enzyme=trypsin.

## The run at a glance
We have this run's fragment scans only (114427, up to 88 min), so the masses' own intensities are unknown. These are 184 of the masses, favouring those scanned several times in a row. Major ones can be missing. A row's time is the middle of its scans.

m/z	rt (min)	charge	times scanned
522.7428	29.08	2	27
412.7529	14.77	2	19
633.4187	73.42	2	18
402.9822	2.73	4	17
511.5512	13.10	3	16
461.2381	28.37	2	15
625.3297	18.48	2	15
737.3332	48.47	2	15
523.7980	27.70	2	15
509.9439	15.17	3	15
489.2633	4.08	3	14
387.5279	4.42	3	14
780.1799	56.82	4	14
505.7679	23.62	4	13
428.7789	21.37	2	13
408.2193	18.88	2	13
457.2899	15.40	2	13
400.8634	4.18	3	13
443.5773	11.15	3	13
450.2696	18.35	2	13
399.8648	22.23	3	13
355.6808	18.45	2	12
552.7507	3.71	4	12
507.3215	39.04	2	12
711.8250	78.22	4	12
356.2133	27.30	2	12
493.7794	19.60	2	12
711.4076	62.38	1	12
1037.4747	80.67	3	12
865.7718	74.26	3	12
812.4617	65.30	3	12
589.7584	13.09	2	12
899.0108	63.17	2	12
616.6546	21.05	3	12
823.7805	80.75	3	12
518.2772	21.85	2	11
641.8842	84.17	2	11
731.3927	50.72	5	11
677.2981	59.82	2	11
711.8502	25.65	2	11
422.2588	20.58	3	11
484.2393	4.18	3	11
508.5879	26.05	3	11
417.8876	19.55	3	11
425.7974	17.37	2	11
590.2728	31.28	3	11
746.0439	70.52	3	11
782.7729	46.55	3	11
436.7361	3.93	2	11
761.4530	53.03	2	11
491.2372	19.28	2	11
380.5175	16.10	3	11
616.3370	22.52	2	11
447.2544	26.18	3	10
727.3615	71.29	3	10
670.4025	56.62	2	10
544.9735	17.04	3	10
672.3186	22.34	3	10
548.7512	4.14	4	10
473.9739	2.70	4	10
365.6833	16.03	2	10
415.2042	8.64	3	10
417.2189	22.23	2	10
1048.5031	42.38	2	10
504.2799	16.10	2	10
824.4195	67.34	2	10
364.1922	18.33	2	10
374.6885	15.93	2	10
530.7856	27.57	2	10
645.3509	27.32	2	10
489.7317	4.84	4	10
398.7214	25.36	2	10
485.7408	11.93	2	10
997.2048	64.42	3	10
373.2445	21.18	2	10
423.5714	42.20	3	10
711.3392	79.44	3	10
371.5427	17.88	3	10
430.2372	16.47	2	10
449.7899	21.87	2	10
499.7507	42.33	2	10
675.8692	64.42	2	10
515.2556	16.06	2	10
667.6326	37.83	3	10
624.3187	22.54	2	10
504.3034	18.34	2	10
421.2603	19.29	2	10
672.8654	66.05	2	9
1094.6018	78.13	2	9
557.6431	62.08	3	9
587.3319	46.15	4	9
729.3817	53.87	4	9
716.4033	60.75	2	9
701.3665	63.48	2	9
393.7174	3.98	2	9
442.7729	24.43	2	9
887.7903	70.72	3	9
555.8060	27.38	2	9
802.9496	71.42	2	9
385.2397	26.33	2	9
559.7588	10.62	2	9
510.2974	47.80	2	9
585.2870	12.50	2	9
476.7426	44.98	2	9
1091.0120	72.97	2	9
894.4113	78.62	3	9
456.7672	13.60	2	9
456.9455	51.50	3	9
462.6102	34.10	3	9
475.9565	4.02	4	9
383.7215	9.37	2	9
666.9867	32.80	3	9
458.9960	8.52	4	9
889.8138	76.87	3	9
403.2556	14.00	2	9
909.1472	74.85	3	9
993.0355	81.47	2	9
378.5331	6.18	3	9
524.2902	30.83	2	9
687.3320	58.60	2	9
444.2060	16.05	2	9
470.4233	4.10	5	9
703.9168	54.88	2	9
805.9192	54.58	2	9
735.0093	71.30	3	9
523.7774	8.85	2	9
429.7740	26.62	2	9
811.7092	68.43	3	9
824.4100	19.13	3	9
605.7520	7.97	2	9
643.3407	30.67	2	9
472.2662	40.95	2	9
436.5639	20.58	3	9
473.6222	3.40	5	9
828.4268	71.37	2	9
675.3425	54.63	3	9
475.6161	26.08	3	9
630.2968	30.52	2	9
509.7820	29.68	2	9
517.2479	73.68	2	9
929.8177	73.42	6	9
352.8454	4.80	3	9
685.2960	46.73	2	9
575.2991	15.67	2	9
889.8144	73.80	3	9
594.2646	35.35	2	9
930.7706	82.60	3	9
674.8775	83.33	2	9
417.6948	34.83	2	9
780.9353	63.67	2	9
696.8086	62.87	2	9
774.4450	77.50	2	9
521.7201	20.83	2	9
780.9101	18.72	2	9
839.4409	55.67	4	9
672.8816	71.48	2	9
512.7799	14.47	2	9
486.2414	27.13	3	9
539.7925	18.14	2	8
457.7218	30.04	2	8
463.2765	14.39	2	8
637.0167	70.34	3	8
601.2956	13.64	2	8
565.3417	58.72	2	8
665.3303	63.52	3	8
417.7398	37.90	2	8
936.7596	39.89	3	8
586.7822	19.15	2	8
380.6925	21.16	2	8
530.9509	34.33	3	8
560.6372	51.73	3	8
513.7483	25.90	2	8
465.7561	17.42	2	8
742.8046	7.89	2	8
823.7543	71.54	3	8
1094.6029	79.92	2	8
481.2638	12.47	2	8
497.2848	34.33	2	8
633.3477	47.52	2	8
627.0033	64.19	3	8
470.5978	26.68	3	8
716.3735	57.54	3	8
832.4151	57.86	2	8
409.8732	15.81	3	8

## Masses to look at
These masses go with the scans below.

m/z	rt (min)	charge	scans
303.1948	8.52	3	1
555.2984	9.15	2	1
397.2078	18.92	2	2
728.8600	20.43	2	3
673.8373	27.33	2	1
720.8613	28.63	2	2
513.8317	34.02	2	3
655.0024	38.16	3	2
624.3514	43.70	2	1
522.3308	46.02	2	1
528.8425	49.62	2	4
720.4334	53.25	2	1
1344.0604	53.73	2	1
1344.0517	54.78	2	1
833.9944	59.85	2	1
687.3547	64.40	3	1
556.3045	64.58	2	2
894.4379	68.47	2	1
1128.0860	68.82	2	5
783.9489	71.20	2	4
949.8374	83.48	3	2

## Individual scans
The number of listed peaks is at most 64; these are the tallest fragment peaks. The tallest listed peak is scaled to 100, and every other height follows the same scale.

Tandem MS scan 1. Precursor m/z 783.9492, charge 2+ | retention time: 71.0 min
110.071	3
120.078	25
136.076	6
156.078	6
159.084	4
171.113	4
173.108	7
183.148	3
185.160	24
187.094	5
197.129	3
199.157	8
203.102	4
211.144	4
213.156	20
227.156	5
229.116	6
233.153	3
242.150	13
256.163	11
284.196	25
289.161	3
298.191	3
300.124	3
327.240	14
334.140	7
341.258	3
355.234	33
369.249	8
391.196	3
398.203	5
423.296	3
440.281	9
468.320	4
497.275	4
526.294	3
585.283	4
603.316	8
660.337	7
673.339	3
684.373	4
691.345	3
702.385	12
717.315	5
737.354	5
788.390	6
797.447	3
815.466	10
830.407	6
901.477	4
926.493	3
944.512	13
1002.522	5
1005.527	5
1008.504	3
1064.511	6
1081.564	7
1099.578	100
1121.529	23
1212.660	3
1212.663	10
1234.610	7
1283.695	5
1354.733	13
Fragment ions: 156.078 is y(1) +H, 398.203 is y(3) +LE, 497.275 is y(4) +V, 660.337 is y(5) +Y, 788.390 is y(6) +Q, 901.477 is y(7) +I, 1002.522 is y(8) +T, 1099.578 is y(9) +P, 1212.663 is y(10) +L, 1283.695 is y(11) +A, 1354.733 is y(12) +A, 213.156 is b(2) +IV, 284.196 is b(3) +A, 355.234 is b(4) +A, 468.320 is b(5) +L, 1081.564 is y(9)-H2O, 327.240 is a(4), 171.113 is int VA, 183.148 is int LP-CO, 211.144 is int LP, 242.150 is int IQ, 256.163 is int AAL, 391.196 is int QYV, 603.316 is int PTIQY, 702.385 is int PTIQYV, 110.071 is Imm-H, 136.076 is Imm-Y
Proposed sequence: IVAALPTIQYVLEH, probability 99%

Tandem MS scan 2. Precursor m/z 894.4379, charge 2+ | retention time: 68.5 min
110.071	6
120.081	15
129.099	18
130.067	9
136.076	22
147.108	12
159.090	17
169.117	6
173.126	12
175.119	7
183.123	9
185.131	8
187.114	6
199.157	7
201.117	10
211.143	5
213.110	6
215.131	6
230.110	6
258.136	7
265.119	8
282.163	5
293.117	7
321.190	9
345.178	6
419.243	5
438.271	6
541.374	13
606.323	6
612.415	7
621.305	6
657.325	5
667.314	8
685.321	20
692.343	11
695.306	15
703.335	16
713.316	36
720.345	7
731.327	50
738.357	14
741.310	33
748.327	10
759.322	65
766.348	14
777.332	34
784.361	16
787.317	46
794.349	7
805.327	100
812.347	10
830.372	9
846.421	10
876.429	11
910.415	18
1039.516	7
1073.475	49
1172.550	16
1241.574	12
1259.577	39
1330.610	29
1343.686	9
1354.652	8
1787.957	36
Fragment ions: 175.119 is y(1) +R, 419.243 is y(3) +MI, 621.305 is y(5) +SD, 692.343 is y(6) +A, 910.415 is y(8) +SM, 1073.475 is y(9) +Y, 1172.550 is y(10) +V, 1259.577 is y(11) +S, 1330.610 is y(12) +A, 345.178 is b(4), 1241.574 is y(11)-H2O, 173.126 is a(2), 136.076 is Imm-Y
Proposed sequence: LSSGLASVYSMASDMIR, probability 99%

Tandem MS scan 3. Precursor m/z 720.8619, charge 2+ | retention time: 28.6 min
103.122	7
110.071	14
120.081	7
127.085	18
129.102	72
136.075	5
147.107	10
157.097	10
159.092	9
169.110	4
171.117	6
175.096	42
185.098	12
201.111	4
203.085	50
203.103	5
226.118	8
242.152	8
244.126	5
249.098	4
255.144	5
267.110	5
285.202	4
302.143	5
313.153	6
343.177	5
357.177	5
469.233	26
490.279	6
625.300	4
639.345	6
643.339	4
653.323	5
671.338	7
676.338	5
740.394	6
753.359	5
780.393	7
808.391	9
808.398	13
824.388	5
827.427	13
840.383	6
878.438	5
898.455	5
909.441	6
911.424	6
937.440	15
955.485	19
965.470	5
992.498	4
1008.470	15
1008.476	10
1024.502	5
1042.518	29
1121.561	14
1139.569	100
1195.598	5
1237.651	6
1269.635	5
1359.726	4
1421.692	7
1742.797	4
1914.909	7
Fragment ions: 639.345 is y(6), 740.394 is y(7) +T, 827.427 is y(8) +S, 898.455 is y(9) +A, 955.485 is y(10) +G, 1042.518 is y(11) +S, 1139.569 is y(12) +P, 203.085 is b(2) +AM, 1024.502 is y(11)-H2O, 1121.561 is y(12)-H2O, 676.338 is y(14)-H2O++, 313.153 is int PSGA, 110.071 is Imm-H
Proposed sequence: AMVPSGASTGIHEAL, probability 99%

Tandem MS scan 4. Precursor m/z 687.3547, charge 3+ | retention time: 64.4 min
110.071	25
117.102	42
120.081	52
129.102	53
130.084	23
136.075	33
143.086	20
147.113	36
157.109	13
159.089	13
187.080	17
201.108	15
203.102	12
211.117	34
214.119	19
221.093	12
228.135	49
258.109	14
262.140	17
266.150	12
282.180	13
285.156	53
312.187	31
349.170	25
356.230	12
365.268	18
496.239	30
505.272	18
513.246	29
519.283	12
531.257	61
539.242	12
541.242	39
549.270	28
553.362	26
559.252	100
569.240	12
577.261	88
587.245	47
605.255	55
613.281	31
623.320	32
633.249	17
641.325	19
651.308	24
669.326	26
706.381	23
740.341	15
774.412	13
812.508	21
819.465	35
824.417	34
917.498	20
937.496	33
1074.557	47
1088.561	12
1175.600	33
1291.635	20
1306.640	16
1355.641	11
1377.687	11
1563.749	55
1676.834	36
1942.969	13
Fragment ions: 147.113 is y(1) +K, 262.140 is y(2) +D, 349.170 is y(3) +S, 496.239 is y(4) +F, 824.417 is y(7) +NTL, 937.496 is y(8) +I, 1074.557 is y(9) +H, 1175.600 is y(10) +T, 1306.640 is y(11) +M, 1377.687 is y(12) +A, 1563.749 is y(14) +GE, 1676.834 is y(15) +I, 228.135 is b(2) +VQ, 285.156 is b(3) +G, 129.102 is y(1)-H2O, 130.084 is y(1)-NH3, 1942.969 is y(18)-H2O, 258.109 is int GEA, 110.071 is Imm-H, 120.081 is Imm-F
Proposed sequence: VQGVIGEAMTHINTLFSDK, probability 99%

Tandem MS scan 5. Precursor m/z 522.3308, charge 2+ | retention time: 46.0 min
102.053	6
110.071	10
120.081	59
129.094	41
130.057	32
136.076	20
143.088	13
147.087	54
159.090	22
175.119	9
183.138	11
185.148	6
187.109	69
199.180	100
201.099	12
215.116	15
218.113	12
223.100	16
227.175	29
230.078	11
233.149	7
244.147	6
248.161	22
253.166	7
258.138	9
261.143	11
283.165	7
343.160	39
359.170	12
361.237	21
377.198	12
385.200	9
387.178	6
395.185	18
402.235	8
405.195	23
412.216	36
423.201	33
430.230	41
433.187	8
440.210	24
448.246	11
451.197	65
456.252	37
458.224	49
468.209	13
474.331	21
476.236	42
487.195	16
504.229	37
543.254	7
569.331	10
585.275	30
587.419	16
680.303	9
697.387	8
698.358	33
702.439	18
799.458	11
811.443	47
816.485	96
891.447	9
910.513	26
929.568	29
Fragment ions: 248.161 is y(2) +TK, 474.331 is y(4) +LL, 587.419 is y(5) +I, 702.439 is y(6) +D, 816.485 is y(7) +N, 929.568 is y(8) +L, 227.175 is b(2) +LL, 456.252 is b(4) +ND, 569.331 is b(5) +I, 799.458 is y(7)-NH3, 199.180 is a(2), 343.160 is int LND
Proposed sequence: LLNDILLTK isolated at M+1, probability 99%

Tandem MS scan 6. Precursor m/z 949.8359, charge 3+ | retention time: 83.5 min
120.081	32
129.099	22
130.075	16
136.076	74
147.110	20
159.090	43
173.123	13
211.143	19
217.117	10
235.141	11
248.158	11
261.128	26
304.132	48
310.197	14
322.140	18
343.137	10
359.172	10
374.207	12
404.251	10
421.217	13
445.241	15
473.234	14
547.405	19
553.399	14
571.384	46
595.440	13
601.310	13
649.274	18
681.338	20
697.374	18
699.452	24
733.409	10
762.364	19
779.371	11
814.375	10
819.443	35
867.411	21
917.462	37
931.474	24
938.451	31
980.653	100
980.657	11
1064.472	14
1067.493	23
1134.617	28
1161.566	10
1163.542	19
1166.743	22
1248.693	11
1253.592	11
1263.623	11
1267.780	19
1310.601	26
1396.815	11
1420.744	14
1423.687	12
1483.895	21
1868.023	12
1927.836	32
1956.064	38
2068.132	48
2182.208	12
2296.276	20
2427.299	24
Fragment ions: 147.110 is y(1) +K, 248.158 is y(2) +T, 571.384 is y(5) +PLL, 980.653 is y(9), 1166.743 is y(10) +W, 1267.780 is y(11) +T, 1396.815 is y(12) +E, 1956.064 is y(18), 2182.208 is y(20) +LL, 2296.276 is y(21) +N, 2427.299 is y(22) +M, 322.140 is b(3) +GTY, 779.371 is b(7), 304.132 is b(3)-H2O, 649.274 is b(6)-NH3, 762.364 is b(7)-NH3, 359.172 is int MNL, 136.076 is Imm-Y, 159.090 is Imm-W
Proposed sequence: GTYVMNLLSDAAQSETWPALKPLLTK, probability 99%
Likely co-fragmented peptide: YPIVSIEDPFAEDDWEAWSHFYK, 3+, precursor 948.76. Ions: 374.207 is b(3), 681.338 is y(5), 867.411 is y(6), 917.462 is b(8), 938.451 is y(7), 1067.493 is y(8), 1927.836 is y(15)

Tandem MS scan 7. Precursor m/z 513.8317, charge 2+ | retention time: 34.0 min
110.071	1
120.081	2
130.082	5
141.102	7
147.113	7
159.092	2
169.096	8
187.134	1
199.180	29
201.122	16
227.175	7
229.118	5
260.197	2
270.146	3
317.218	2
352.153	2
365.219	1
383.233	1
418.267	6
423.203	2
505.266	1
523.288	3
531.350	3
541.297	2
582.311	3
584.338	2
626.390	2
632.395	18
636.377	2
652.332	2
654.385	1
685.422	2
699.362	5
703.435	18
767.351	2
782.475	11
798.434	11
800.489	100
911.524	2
Fragment ions: 147.113 is y(1) +K, 260.197 is y(2) +L, 317.218 is y(3) +G, 418.267 is y(4) +T, 531.350 is y(5) +I, 632.395 is y(6) +T, 703.435 is y(7) +A, 800.489 is y(8) +P, 227.175 is b(2) +II, 685.422 is y(7)-H2O, 782.475 is y(8)-H2O, 199.180 is a(2), 141.102 is int PA-CO, 169.096 is int PA, 270.146 is int PAT, 541.297 is int PATITG
Proposed sequence: IIPATITGLK, probability 99%

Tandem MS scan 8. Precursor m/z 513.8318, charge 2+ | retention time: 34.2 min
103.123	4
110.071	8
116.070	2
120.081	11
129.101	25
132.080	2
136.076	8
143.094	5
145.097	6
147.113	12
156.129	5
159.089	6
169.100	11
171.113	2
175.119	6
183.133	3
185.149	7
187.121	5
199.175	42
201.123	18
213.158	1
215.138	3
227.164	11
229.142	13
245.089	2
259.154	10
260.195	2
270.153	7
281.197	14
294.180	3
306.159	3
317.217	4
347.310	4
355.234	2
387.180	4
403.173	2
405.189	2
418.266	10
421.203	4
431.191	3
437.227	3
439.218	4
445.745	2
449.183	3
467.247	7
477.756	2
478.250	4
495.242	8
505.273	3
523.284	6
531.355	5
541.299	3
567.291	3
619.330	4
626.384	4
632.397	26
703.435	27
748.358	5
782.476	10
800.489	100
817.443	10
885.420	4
The same precursor as scan 7 and at about the same time. Recurring here: that scan's y(1), y(2), y(3), y(4), y(5), y(6), y(7) and y(8).
Fragment ions: 147.113 is y(1) +K, 260.195 is y(2) +L, 317.217 is y(3) +G, 418.266 is y(4) +T, 531.355 is y(5) +I, 632.397 is y(6) +T, 703.435 is y(7) +A, 800.489 is y(8) +P, 129.101 is y(1)-H2O, 782.476 is y(8)-H2O, 541.299 is int PATITG
Proposed sequence: IIPATITGLK, probability 99%

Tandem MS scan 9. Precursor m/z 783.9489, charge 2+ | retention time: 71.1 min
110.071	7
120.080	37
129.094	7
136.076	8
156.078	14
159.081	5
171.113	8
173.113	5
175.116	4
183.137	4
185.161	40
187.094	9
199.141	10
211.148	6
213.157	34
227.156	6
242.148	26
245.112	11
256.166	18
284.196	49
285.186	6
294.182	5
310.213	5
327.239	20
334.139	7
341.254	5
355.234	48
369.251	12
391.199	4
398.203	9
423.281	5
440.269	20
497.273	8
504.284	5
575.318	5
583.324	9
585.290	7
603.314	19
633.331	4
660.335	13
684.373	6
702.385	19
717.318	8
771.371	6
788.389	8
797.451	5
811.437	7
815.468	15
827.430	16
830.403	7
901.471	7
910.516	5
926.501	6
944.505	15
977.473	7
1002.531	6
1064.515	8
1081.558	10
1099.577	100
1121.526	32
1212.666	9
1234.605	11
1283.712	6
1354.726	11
Same precursor as scan 1 and at about the same time. The peaks in common include that scan's y(5), y(6), y(7), y(8), y(9), y(10), y(11) and y(12).
Fragment ions: 156.078 is y(1) +H, 398.203 is y(3) +LE, 497.273 is y(4) +V, 660.335 is y(5) +Y, 788.389 is y(6) +Q, 901.471 is y(7) +I, 1002.531 is y(8) +T, 1099.577 is y(9) +P, 1212.666 is y(10) +L, 1283.712 is y(11) +A, 1354.726 is y(12) +A, 213.157 is b(2) +IV, 284.196 is b(3) +A, 355.234 is b(4) +A, 771.371 is y(6)-NH3, 1081.558 is y(9)-H2O, 327.239 is a(4), 171.113 is int VA, 242.148 is int IQ, 256.166 is int AAL, 391.199 is int QYV, 504.284 is int IQYV, 603.314 is int PTIQY, 702.385 is int PTIQYV, 110.071 is Imm-H, 136.076 is Imm-Y
Proposed sequence: IVAALPTIQYVLEH, probability 99%

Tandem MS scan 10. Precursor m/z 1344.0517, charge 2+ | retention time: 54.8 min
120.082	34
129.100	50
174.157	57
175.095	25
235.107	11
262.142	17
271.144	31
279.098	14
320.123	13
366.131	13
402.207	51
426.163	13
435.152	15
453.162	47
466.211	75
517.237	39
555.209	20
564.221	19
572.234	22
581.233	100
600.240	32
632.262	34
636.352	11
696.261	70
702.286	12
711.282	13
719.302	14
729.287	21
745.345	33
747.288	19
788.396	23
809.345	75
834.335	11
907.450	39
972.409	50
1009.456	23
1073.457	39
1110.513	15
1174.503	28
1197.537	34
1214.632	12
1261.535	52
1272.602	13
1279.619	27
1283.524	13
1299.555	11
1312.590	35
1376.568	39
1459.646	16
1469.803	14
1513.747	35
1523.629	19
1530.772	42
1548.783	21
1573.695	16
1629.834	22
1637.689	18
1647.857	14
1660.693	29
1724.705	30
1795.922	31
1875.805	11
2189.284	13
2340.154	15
Fragment ions: 466.211 is y(4), 581.233 is y(5) +N(+0.98), 696.261 is y(6) +D, 809.345 is y(7) +L, 972.409 is y(8) +Y, 1073.457 is y(9) +T, 1174.503 is y(10) +T, 1261.535 is y(11) +S, 1376.568 is y(12) +D, 1523.629 is y(13) +F, 1637.689 is y(14) +N, 1724.705 is y(15) +S, 453.162 is b(4), 834.335 is b(7) +FFS, 402.207 is y(4)-CH4SO, 517.237 is y(5)-CH4SO, 632.262 is y(6)-CH4SO, 745.345 is y(7)-CH4SO, 1009.456 is y(9)-CH4SO, 1110.513 is y(10)-CH4SO, 1197.537 is y(11)-CH4SO, 1875.805 is y(17)-CH4SO, 320.123 is b(3)-H2O, 435.152 is b(4)-H2O, 729.287 is b(6)-H2O, 235.107 is int FS, 279.098 is int YD, 366.131 is int SYD, 426.163 is int YDF, 120.082 is Imm-F
Proposed sequence: SSYDFFSQSNFDSTTYLDN(+0.98)GM(+15.99)SR isolated at M+1, probability 65%

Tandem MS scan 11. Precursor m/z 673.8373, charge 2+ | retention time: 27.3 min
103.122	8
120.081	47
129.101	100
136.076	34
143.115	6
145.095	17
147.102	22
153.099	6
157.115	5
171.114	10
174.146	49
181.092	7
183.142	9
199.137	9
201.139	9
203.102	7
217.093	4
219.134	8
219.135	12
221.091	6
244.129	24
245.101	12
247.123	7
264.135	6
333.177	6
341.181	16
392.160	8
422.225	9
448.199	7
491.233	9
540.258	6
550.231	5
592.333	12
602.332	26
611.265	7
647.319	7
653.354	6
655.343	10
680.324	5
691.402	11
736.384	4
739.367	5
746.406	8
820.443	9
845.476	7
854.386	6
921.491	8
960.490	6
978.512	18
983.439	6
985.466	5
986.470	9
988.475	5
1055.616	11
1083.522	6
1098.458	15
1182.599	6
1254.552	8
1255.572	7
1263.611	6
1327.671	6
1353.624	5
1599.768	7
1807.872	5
Fragment ions: 422.225 is y(4), 592.333 is y(6) +GI, 691.402 is y(7) +V, 820.443 is y(8) +E, 921.491 is y(9) +T, 978.512 is y(10) +G, 1182.599 is y(12) +GF, 221.091 is b(2) +YG, 129.101 is y(1)-H2O, 960.490 is y(10)-H2O, 120.081 is Imm-F, 136.076 is Imm-Y
Proposed sequence: YGFGTEVGISTSK isolated at M+1, probability 99%

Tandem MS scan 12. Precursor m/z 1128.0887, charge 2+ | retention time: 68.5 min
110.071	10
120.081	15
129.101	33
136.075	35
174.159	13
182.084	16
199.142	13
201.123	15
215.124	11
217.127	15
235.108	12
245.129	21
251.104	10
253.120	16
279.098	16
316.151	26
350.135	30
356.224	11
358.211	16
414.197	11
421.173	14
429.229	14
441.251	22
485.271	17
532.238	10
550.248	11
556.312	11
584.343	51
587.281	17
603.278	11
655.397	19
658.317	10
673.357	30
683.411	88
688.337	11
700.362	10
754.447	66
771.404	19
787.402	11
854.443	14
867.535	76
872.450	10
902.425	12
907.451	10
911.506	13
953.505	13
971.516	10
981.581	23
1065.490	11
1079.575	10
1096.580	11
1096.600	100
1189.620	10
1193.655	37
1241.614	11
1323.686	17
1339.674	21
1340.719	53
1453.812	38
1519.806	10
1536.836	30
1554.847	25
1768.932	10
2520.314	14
Fragment ions: 182.084 is y(1) +Y, 253.120 is y(2) +A, 356.224 is b(3) +KNI, 485.271 is b(4) +E, 584.343 is b(5) +V, 683.411 is b(6) +V, 754.447 is b(7) +A, 867.535 is b(8) +I, 981.581 is b(9) +N, 1096.600 is b(10) +D, 1193.655 is b(11) +P, 1340.719 is b(12) +F, 1453.812 is b(13) +I, 1554.847 is b(14) +T, 1768.932 is b(16) +VD, 235.108 is y(2)-H2O, 1079.575 is b(10)-NH3, 1323.686 is b(12)-NH3, 1536.836 is b(14)-H2O, 201.123 is int TV, 245.129 is int PF, 251.104 is int DY-CO, 279.098 is int DY, 316.151 is int TVD, 350.135 is int DYA, 358.211 is int PFI, 414.197 is int AIND, 421.173 is int DYAA, 673.357 is int PFITVD, 120.081 is Imm-F, 136.075 is Imm-Y
Proposed sequence: KNIEVVAINDPFITVDYAAY, probability 99%

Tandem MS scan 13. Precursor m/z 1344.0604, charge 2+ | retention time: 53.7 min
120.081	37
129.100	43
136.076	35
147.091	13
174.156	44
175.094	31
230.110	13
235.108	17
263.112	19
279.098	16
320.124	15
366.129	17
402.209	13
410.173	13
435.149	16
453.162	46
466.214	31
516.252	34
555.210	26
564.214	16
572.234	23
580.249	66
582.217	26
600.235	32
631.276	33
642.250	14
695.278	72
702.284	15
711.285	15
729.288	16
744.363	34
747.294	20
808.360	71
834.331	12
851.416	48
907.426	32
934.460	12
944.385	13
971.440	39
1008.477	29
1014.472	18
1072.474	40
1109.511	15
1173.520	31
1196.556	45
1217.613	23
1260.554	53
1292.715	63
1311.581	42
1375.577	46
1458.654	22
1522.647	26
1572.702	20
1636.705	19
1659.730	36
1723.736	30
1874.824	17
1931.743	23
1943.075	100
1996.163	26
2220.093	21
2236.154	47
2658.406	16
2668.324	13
Fragment ions: 466.214 is y(4), 580.249 is y(5) +N, 695.278 is y(6) +D, 808.360 is y(7) +L, 1072.474 is y(9) +TY, 1173.520 is y(10) +T, 1260.554 is y(11) +S, 1375.577 is y(12) +D, 1522.647 is y(13) +F, 1636.705 is y(14) +N, 1723.736 is y(15) +S, 453.162 is b(4), 600.235 is b(5) +F, 747.294 is b(6) +F, 834.331 is b(7) +S, 402.209 is y(4)-CH4SO, 516.252 is y(5)-CH4SO, 631.276 is y(6)-CH4SO, 744.363 is y(7)-CH4SO, 907.426 is y(8)-CH4SO, 1008.477 is y(9)-CH4SO, 1196.556 is y(11)-CH4SO, 1311.581 is y(12)-CH4SO, 1458.654 is y(13)-CH4SO, 1572.702 is y(14)-CH4SO, 1659.730 is y(15)-CH4SO, 1874.824 is y(17)-CH4SO, 320.124 is b(3)-H2O, 435.149 is b(4)-H2O, 582.217 is b(5)-H2O, 729.288 is b(6)-H2O, 944.385 is b(8)-H2O, 572.234 is a(5), 235.108 is int FS, 279.098 is int YD, 366.129 is int SYD, 410.173 is int DFF, 120.081 is Imm-F, 136.076 is Imm-Y
Proposed sequence: SSYDFFSQSNFDSTTYLDNGM(+15.99)SR isolated at M+2, probability 99%

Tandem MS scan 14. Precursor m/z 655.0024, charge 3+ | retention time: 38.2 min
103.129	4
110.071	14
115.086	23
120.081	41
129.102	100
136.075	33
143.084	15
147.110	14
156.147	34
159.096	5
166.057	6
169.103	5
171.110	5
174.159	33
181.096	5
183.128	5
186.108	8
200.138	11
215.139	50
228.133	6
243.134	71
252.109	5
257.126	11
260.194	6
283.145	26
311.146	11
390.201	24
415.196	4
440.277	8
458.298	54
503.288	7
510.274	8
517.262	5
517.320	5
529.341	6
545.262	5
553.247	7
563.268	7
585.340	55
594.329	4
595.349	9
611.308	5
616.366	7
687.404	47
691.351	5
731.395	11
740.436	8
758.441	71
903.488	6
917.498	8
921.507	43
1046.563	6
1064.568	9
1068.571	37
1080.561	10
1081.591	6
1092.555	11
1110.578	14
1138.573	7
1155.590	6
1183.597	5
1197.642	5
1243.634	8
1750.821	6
Fragment ions: 147.110 is y(1) +K, 390.201 is y(3) +NE, 503.288 is y(4) +L, 616.366 is y(5) +L, 731.395 is y(6) +D, 917.498 is y(8) +SV, 1080.561 is y(9) +Y, 1243.634 is y(10) +Y, 143.084 is b(2) +AA, 257.126 is b(3) +N, 129.102 is y(1)-H2O, 115.086 is a(2), 110.071 is Imm-H, 136.075 is Imm-Y
Proposed sequence: AANIVNHYYSVDLLNEK, probability 99%

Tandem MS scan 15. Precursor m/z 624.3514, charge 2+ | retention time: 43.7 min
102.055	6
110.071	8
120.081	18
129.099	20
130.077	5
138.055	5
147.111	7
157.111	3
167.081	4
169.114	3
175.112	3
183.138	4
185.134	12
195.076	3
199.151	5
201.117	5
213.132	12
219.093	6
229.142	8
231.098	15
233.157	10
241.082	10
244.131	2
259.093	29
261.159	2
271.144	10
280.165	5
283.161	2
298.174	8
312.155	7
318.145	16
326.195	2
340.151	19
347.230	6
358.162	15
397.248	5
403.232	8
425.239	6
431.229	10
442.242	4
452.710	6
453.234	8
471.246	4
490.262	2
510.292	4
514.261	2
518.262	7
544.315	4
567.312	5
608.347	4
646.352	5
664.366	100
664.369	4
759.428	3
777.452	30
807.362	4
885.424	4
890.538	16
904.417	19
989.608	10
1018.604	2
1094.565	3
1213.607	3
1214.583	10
Fragment ions: 147.111 is y(1) +K, 347.230 is y(3) +LS, 510.292 is y(4) +Y, 567.312 is y(5) +G, 664.366 is y(6) +P, 777.452 is y(7) +L, 890.538 is y(8) +L, 989.608 is y(9) +V, 259.093 is b(2) +EE, 358.162 is b(3) +V, 471.246 is b(4) +L, 646.352 is y(6)-H2O, 241.082 is b(2)-H2O, 340.151 is b(3)-H2O, 453.234 is b(4)-H2O, 102.055 is a(1), 231.098 is a(2), 318.145 is int PGY, 431.229 is int LPGY, 518.262 is int PGYLS
Proposed sequence: EEVLLPGYLSK, probability 90%

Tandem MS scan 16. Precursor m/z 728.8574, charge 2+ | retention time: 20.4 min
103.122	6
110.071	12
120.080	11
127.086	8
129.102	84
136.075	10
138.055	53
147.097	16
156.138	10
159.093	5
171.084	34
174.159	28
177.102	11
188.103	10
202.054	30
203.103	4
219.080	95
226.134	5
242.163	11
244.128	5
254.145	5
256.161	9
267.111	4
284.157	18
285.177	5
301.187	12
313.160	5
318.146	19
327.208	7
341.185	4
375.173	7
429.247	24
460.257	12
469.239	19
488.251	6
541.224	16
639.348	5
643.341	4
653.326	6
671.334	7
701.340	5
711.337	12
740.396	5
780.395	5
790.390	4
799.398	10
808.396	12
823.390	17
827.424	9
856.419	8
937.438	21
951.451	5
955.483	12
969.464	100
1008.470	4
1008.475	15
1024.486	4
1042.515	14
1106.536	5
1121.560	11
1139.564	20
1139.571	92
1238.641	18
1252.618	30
Against scan 3, this peptide measures about 15.99 Da heavier. Recurring here: that scan's y(6), y(7), y(8), y(10), y(11) and y(12). Shifted by that mass: that scan's b(2) to 219.080.
Fragment ions: 469.239 is y(4), 639.348 is y(6) +GI, 740.396 is y(7) +T, 827.424 is y(8) +S, 955.483 is y(10) +GA, 1042.515 is y(11) +S, 1139.571 is y(12) +P, 1238.641 is y(13) +V, 219.080 is b(2) +AM(+15.99), 318.146 is b(3) +V, 1121.560 is y(12)-H2O, 653.326 is b(8)-CH4SO, 341.185 is int VPSG, 110.071 is Imm-H
Proposed sequence: AM(+15.99)VPSGASTGIHEAL, probability 99%

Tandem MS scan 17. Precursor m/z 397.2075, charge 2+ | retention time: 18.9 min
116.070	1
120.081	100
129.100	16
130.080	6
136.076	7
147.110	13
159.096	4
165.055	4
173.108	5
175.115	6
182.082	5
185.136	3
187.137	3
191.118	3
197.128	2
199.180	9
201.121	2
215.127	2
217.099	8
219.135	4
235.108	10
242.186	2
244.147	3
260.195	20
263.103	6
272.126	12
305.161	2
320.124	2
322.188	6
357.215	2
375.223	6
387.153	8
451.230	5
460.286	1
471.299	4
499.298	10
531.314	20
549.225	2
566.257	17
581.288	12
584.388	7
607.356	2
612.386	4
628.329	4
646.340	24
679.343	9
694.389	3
Fragment ions: 260.195 is y(2) +LK, 375.223 is y(3) +D, 531.314 is y(5) +GV, 646.340 is y(6) +D, 263.103 is b(2) +FD, 320.124 is b(3) +G, 242.186 is y(2)-H2O, 357.215 is y(3)-H2O, 628.329 is y(6)-H2O, 235.108 is a(2), 272.126 is int DGV, 387.153 is int DGVD, 120.081 is Imm-F
Proposed sequence: FDGVDLK, probability 85%

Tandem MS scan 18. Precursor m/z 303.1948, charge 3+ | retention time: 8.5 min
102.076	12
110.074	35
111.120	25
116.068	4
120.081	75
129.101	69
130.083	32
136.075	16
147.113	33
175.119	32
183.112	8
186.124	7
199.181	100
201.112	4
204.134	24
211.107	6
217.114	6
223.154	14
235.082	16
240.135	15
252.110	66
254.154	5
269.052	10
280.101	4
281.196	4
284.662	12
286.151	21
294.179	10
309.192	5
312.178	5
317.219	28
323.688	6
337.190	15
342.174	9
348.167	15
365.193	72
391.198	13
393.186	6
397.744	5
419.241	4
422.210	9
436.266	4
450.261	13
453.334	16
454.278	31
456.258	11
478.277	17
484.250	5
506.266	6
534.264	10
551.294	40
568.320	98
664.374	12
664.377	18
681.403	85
Fragment ions: 147.113 is y(1) +K, 204.134 is y(2) +G, 317.219 is y(3) +L, 454.278 is y(4) +H, 568.320 is y(5) +N, 284.662 is y(5)++, 681.403 is y(6) +I, 397.744 is y(7)++ +I, 129.101 is y(1)-H2O, 186.124 is y(2)-H2O, 436.266 is y(4)-H2O, 551.294 is y(5)-NH3, 664.377 is y(6)-NH3, 199.181 is a(2), 252.110 is int NH, 365.193 is int INH, 478.277 is int IINH, 110.074 is Imm-H
Proposed sequence: IIINHLGK, probability 99%

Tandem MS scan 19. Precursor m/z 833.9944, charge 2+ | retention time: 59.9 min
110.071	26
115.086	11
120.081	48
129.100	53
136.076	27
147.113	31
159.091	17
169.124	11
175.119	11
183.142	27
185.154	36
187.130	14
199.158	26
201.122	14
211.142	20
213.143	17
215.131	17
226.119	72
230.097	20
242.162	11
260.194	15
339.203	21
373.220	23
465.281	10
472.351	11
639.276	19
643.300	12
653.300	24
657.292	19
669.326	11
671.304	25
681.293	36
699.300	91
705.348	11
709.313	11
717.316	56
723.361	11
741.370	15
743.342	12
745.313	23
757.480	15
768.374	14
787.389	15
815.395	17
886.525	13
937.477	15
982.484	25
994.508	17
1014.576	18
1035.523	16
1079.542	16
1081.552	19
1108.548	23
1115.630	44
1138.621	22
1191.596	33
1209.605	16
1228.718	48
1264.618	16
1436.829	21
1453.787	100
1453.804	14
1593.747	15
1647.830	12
Fragment ions: 147.113 is y(1) +K, 260.194 is y(2) +I, 472.351 is y(4) +VI, 757.480 is y(7) +AVD, 886.525 is y(8) +E, 1014.576 is y(9) +Q, 1115.630 is y(10) +T, 1228.718 is y(11) +L, 1453.804 is y(13) +PQ
Proposed sequence: IVPQLTQEAVDVIIK isolated at M+1, probability 90%

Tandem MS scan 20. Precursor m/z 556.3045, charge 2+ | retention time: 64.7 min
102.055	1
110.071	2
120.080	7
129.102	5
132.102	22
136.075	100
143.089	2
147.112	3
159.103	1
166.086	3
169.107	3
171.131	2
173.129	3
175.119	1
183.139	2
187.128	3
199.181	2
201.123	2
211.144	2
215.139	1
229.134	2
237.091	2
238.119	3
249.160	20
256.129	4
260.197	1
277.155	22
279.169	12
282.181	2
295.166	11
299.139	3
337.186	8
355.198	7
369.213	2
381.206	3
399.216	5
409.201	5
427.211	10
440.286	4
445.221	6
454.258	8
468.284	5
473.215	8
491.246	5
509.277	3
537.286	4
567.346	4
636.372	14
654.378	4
Fragment ions: 132.102 is y(1) +L, 295.166 is y(2) +Y, 211.144 is b(2) +LP, 282.181 is b(3) +A, 369.213 is b(4) +S, 468.284 is b(5) +V, 567.346 is b(6) +V, 654.378 is b(7) +S, 277.155 is y(2)-H2O, 636.372 is b(7)-H2O, 440.286 is a(5), 238.119 is int PAS-H2O, 256.129 is int PAS, 355.198 is int PASV, 136.075 is Imm-Y
Proposed sequence: LPASVVSYYL, probability 99%

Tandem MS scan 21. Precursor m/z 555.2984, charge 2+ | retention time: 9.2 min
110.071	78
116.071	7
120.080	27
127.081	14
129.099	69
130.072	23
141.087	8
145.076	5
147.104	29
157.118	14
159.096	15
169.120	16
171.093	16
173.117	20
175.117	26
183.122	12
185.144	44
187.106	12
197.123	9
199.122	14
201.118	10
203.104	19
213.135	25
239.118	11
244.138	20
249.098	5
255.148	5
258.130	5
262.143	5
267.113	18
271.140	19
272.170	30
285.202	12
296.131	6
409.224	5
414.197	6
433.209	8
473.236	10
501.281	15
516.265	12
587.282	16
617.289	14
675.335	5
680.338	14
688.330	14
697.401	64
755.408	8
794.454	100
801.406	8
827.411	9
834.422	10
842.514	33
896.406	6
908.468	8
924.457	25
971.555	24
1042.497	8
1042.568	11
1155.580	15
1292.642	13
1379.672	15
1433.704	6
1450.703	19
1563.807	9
Fragment ions: 175.117 is y(1) +R, 501.281 is y(5), 697.401 is y(7) +PV, 794.454 is y(8) +P, 834.422 is b(9)
Proposed sequence: LSDPPVGAPTR, probability 98%

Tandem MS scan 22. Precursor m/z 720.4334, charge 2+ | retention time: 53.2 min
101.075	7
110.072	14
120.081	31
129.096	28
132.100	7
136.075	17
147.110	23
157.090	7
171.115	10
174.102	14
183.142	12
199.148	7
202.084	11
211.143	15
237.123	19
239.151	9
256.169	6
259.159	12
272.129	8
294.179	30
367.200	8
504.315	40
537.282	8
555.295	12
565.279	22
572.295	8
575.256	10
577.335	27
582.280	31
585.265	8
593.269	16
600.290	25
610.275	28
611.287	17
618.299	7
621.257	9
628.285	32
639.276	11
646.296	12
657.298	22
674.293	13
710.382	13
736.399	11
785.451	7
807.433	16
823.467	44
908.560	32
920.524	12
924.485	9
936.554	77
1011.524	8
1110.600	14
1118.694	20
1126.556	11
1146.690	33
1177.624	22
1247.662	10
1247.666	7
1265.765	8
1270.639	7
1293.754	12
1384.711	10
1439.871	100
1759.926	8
Fragment ions: 147.110 is y(1) +K, 294.179 is y(2) +F, 504.315 is y(4) +PL, 710.382 is b(6), 823.467 is b(7) +L, 936.554 is b(8) +I, 1146.690 is b(10) +PL, 1293.754 is b(11) +F, 239.151 is b(2)-NH3, 908.560 is a(8), 1118.694 is a(10), 1265.765 is a(11), 120.081 is Imm-F
Proposed sequence: VRPVEELIPLFK, probability 90%
Likely co-fragmented peptide: TYGAELASVDFLR, 2+, precursor 721.37. Ions: 736.399 is y(6), 807.433 is y(7), 920.524 is y(8), 1177.624 is y(11)

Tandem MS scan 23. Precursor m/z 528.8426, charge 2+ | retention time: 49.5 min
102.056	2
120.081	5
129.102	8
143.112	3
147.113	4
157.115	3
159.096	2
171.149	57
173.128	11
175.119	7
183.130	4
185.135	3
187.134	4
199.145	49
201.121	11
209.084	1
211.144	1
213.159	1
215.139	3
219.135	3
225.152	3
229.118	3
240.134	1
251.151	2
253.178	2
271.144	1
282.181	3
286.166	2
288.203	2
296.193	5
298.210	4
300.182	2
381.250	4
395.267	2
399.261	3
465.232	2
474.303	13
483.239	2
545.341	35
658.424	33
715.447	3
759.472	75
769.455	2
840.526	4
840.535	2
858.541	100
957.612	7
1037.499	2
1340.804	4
Fragment ions: 175.119 is y(1) +R, 288.203 is y(2) +L, 474.303 is y(4) +SV, 545.341 is y(5) +A, 658.424 is y(6) +L, 759.472 is y(7) +T, 858.541 is y(8) +V, 957.612 is y(9) +V, 199.145 is b(2) +VV, 298.210 is b(3) +V, 399.261 is b(4) +T, 840.526 is y(8)-H2O, 381.250 is b(4)-H2O, 171.149 is a(2), 213.159 is int VL, 215.139 is int TL
Proposed sequence: VVVTLASVLR, probability 99%

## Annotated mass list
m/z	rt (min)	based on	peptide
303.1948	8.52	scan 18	IIINHLGK
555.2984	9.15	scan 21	LSDPPVGAPTR
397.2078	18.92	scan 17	FDGVDLK
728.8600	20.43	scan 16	AM(+15.99)VPSGASTGIHEAL
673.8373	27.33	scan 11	YGFGTEVGISTSK isolated at M+1
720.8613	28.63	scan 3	AMVPSGASTGIHEAL
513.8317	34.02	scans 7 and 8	IIPATITGLK
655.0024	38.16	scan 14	AANIVNHYYSVDLLNEK
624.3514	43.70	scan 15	EEVLLPGYLSK
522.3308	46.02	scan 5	LLNDILLTK isolated at M+1
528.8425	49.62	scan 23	VVVTLASVLR
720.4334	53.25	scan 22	VRPVEELIPLFK
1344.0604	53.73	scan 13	SSYDFFSQSNFDSTTYLDNGM(+15.99)SR isolated at M+2
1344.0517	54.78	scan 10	SSYDFFSQSNFDSTTYLDN(+0.98)GM(+15.99)SR isolated at M+1 (uncertain)
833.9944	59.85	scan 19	IVPQLTQEAVDVIIK isolated at M+1
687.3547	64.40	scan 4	VQGVIGEAMTHINTLFSDK
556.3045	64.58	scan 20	LPASVVSYYL
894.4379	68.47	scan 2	LSSGLASVYSMASDMIR
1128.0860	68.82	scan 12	KNIEVVAINDPFITVDYAAY
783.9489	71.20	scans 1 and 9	IVAALPTIQYVLEH
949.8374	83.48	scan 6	GTYVMNLLSDAAQSETWPALKPLLTK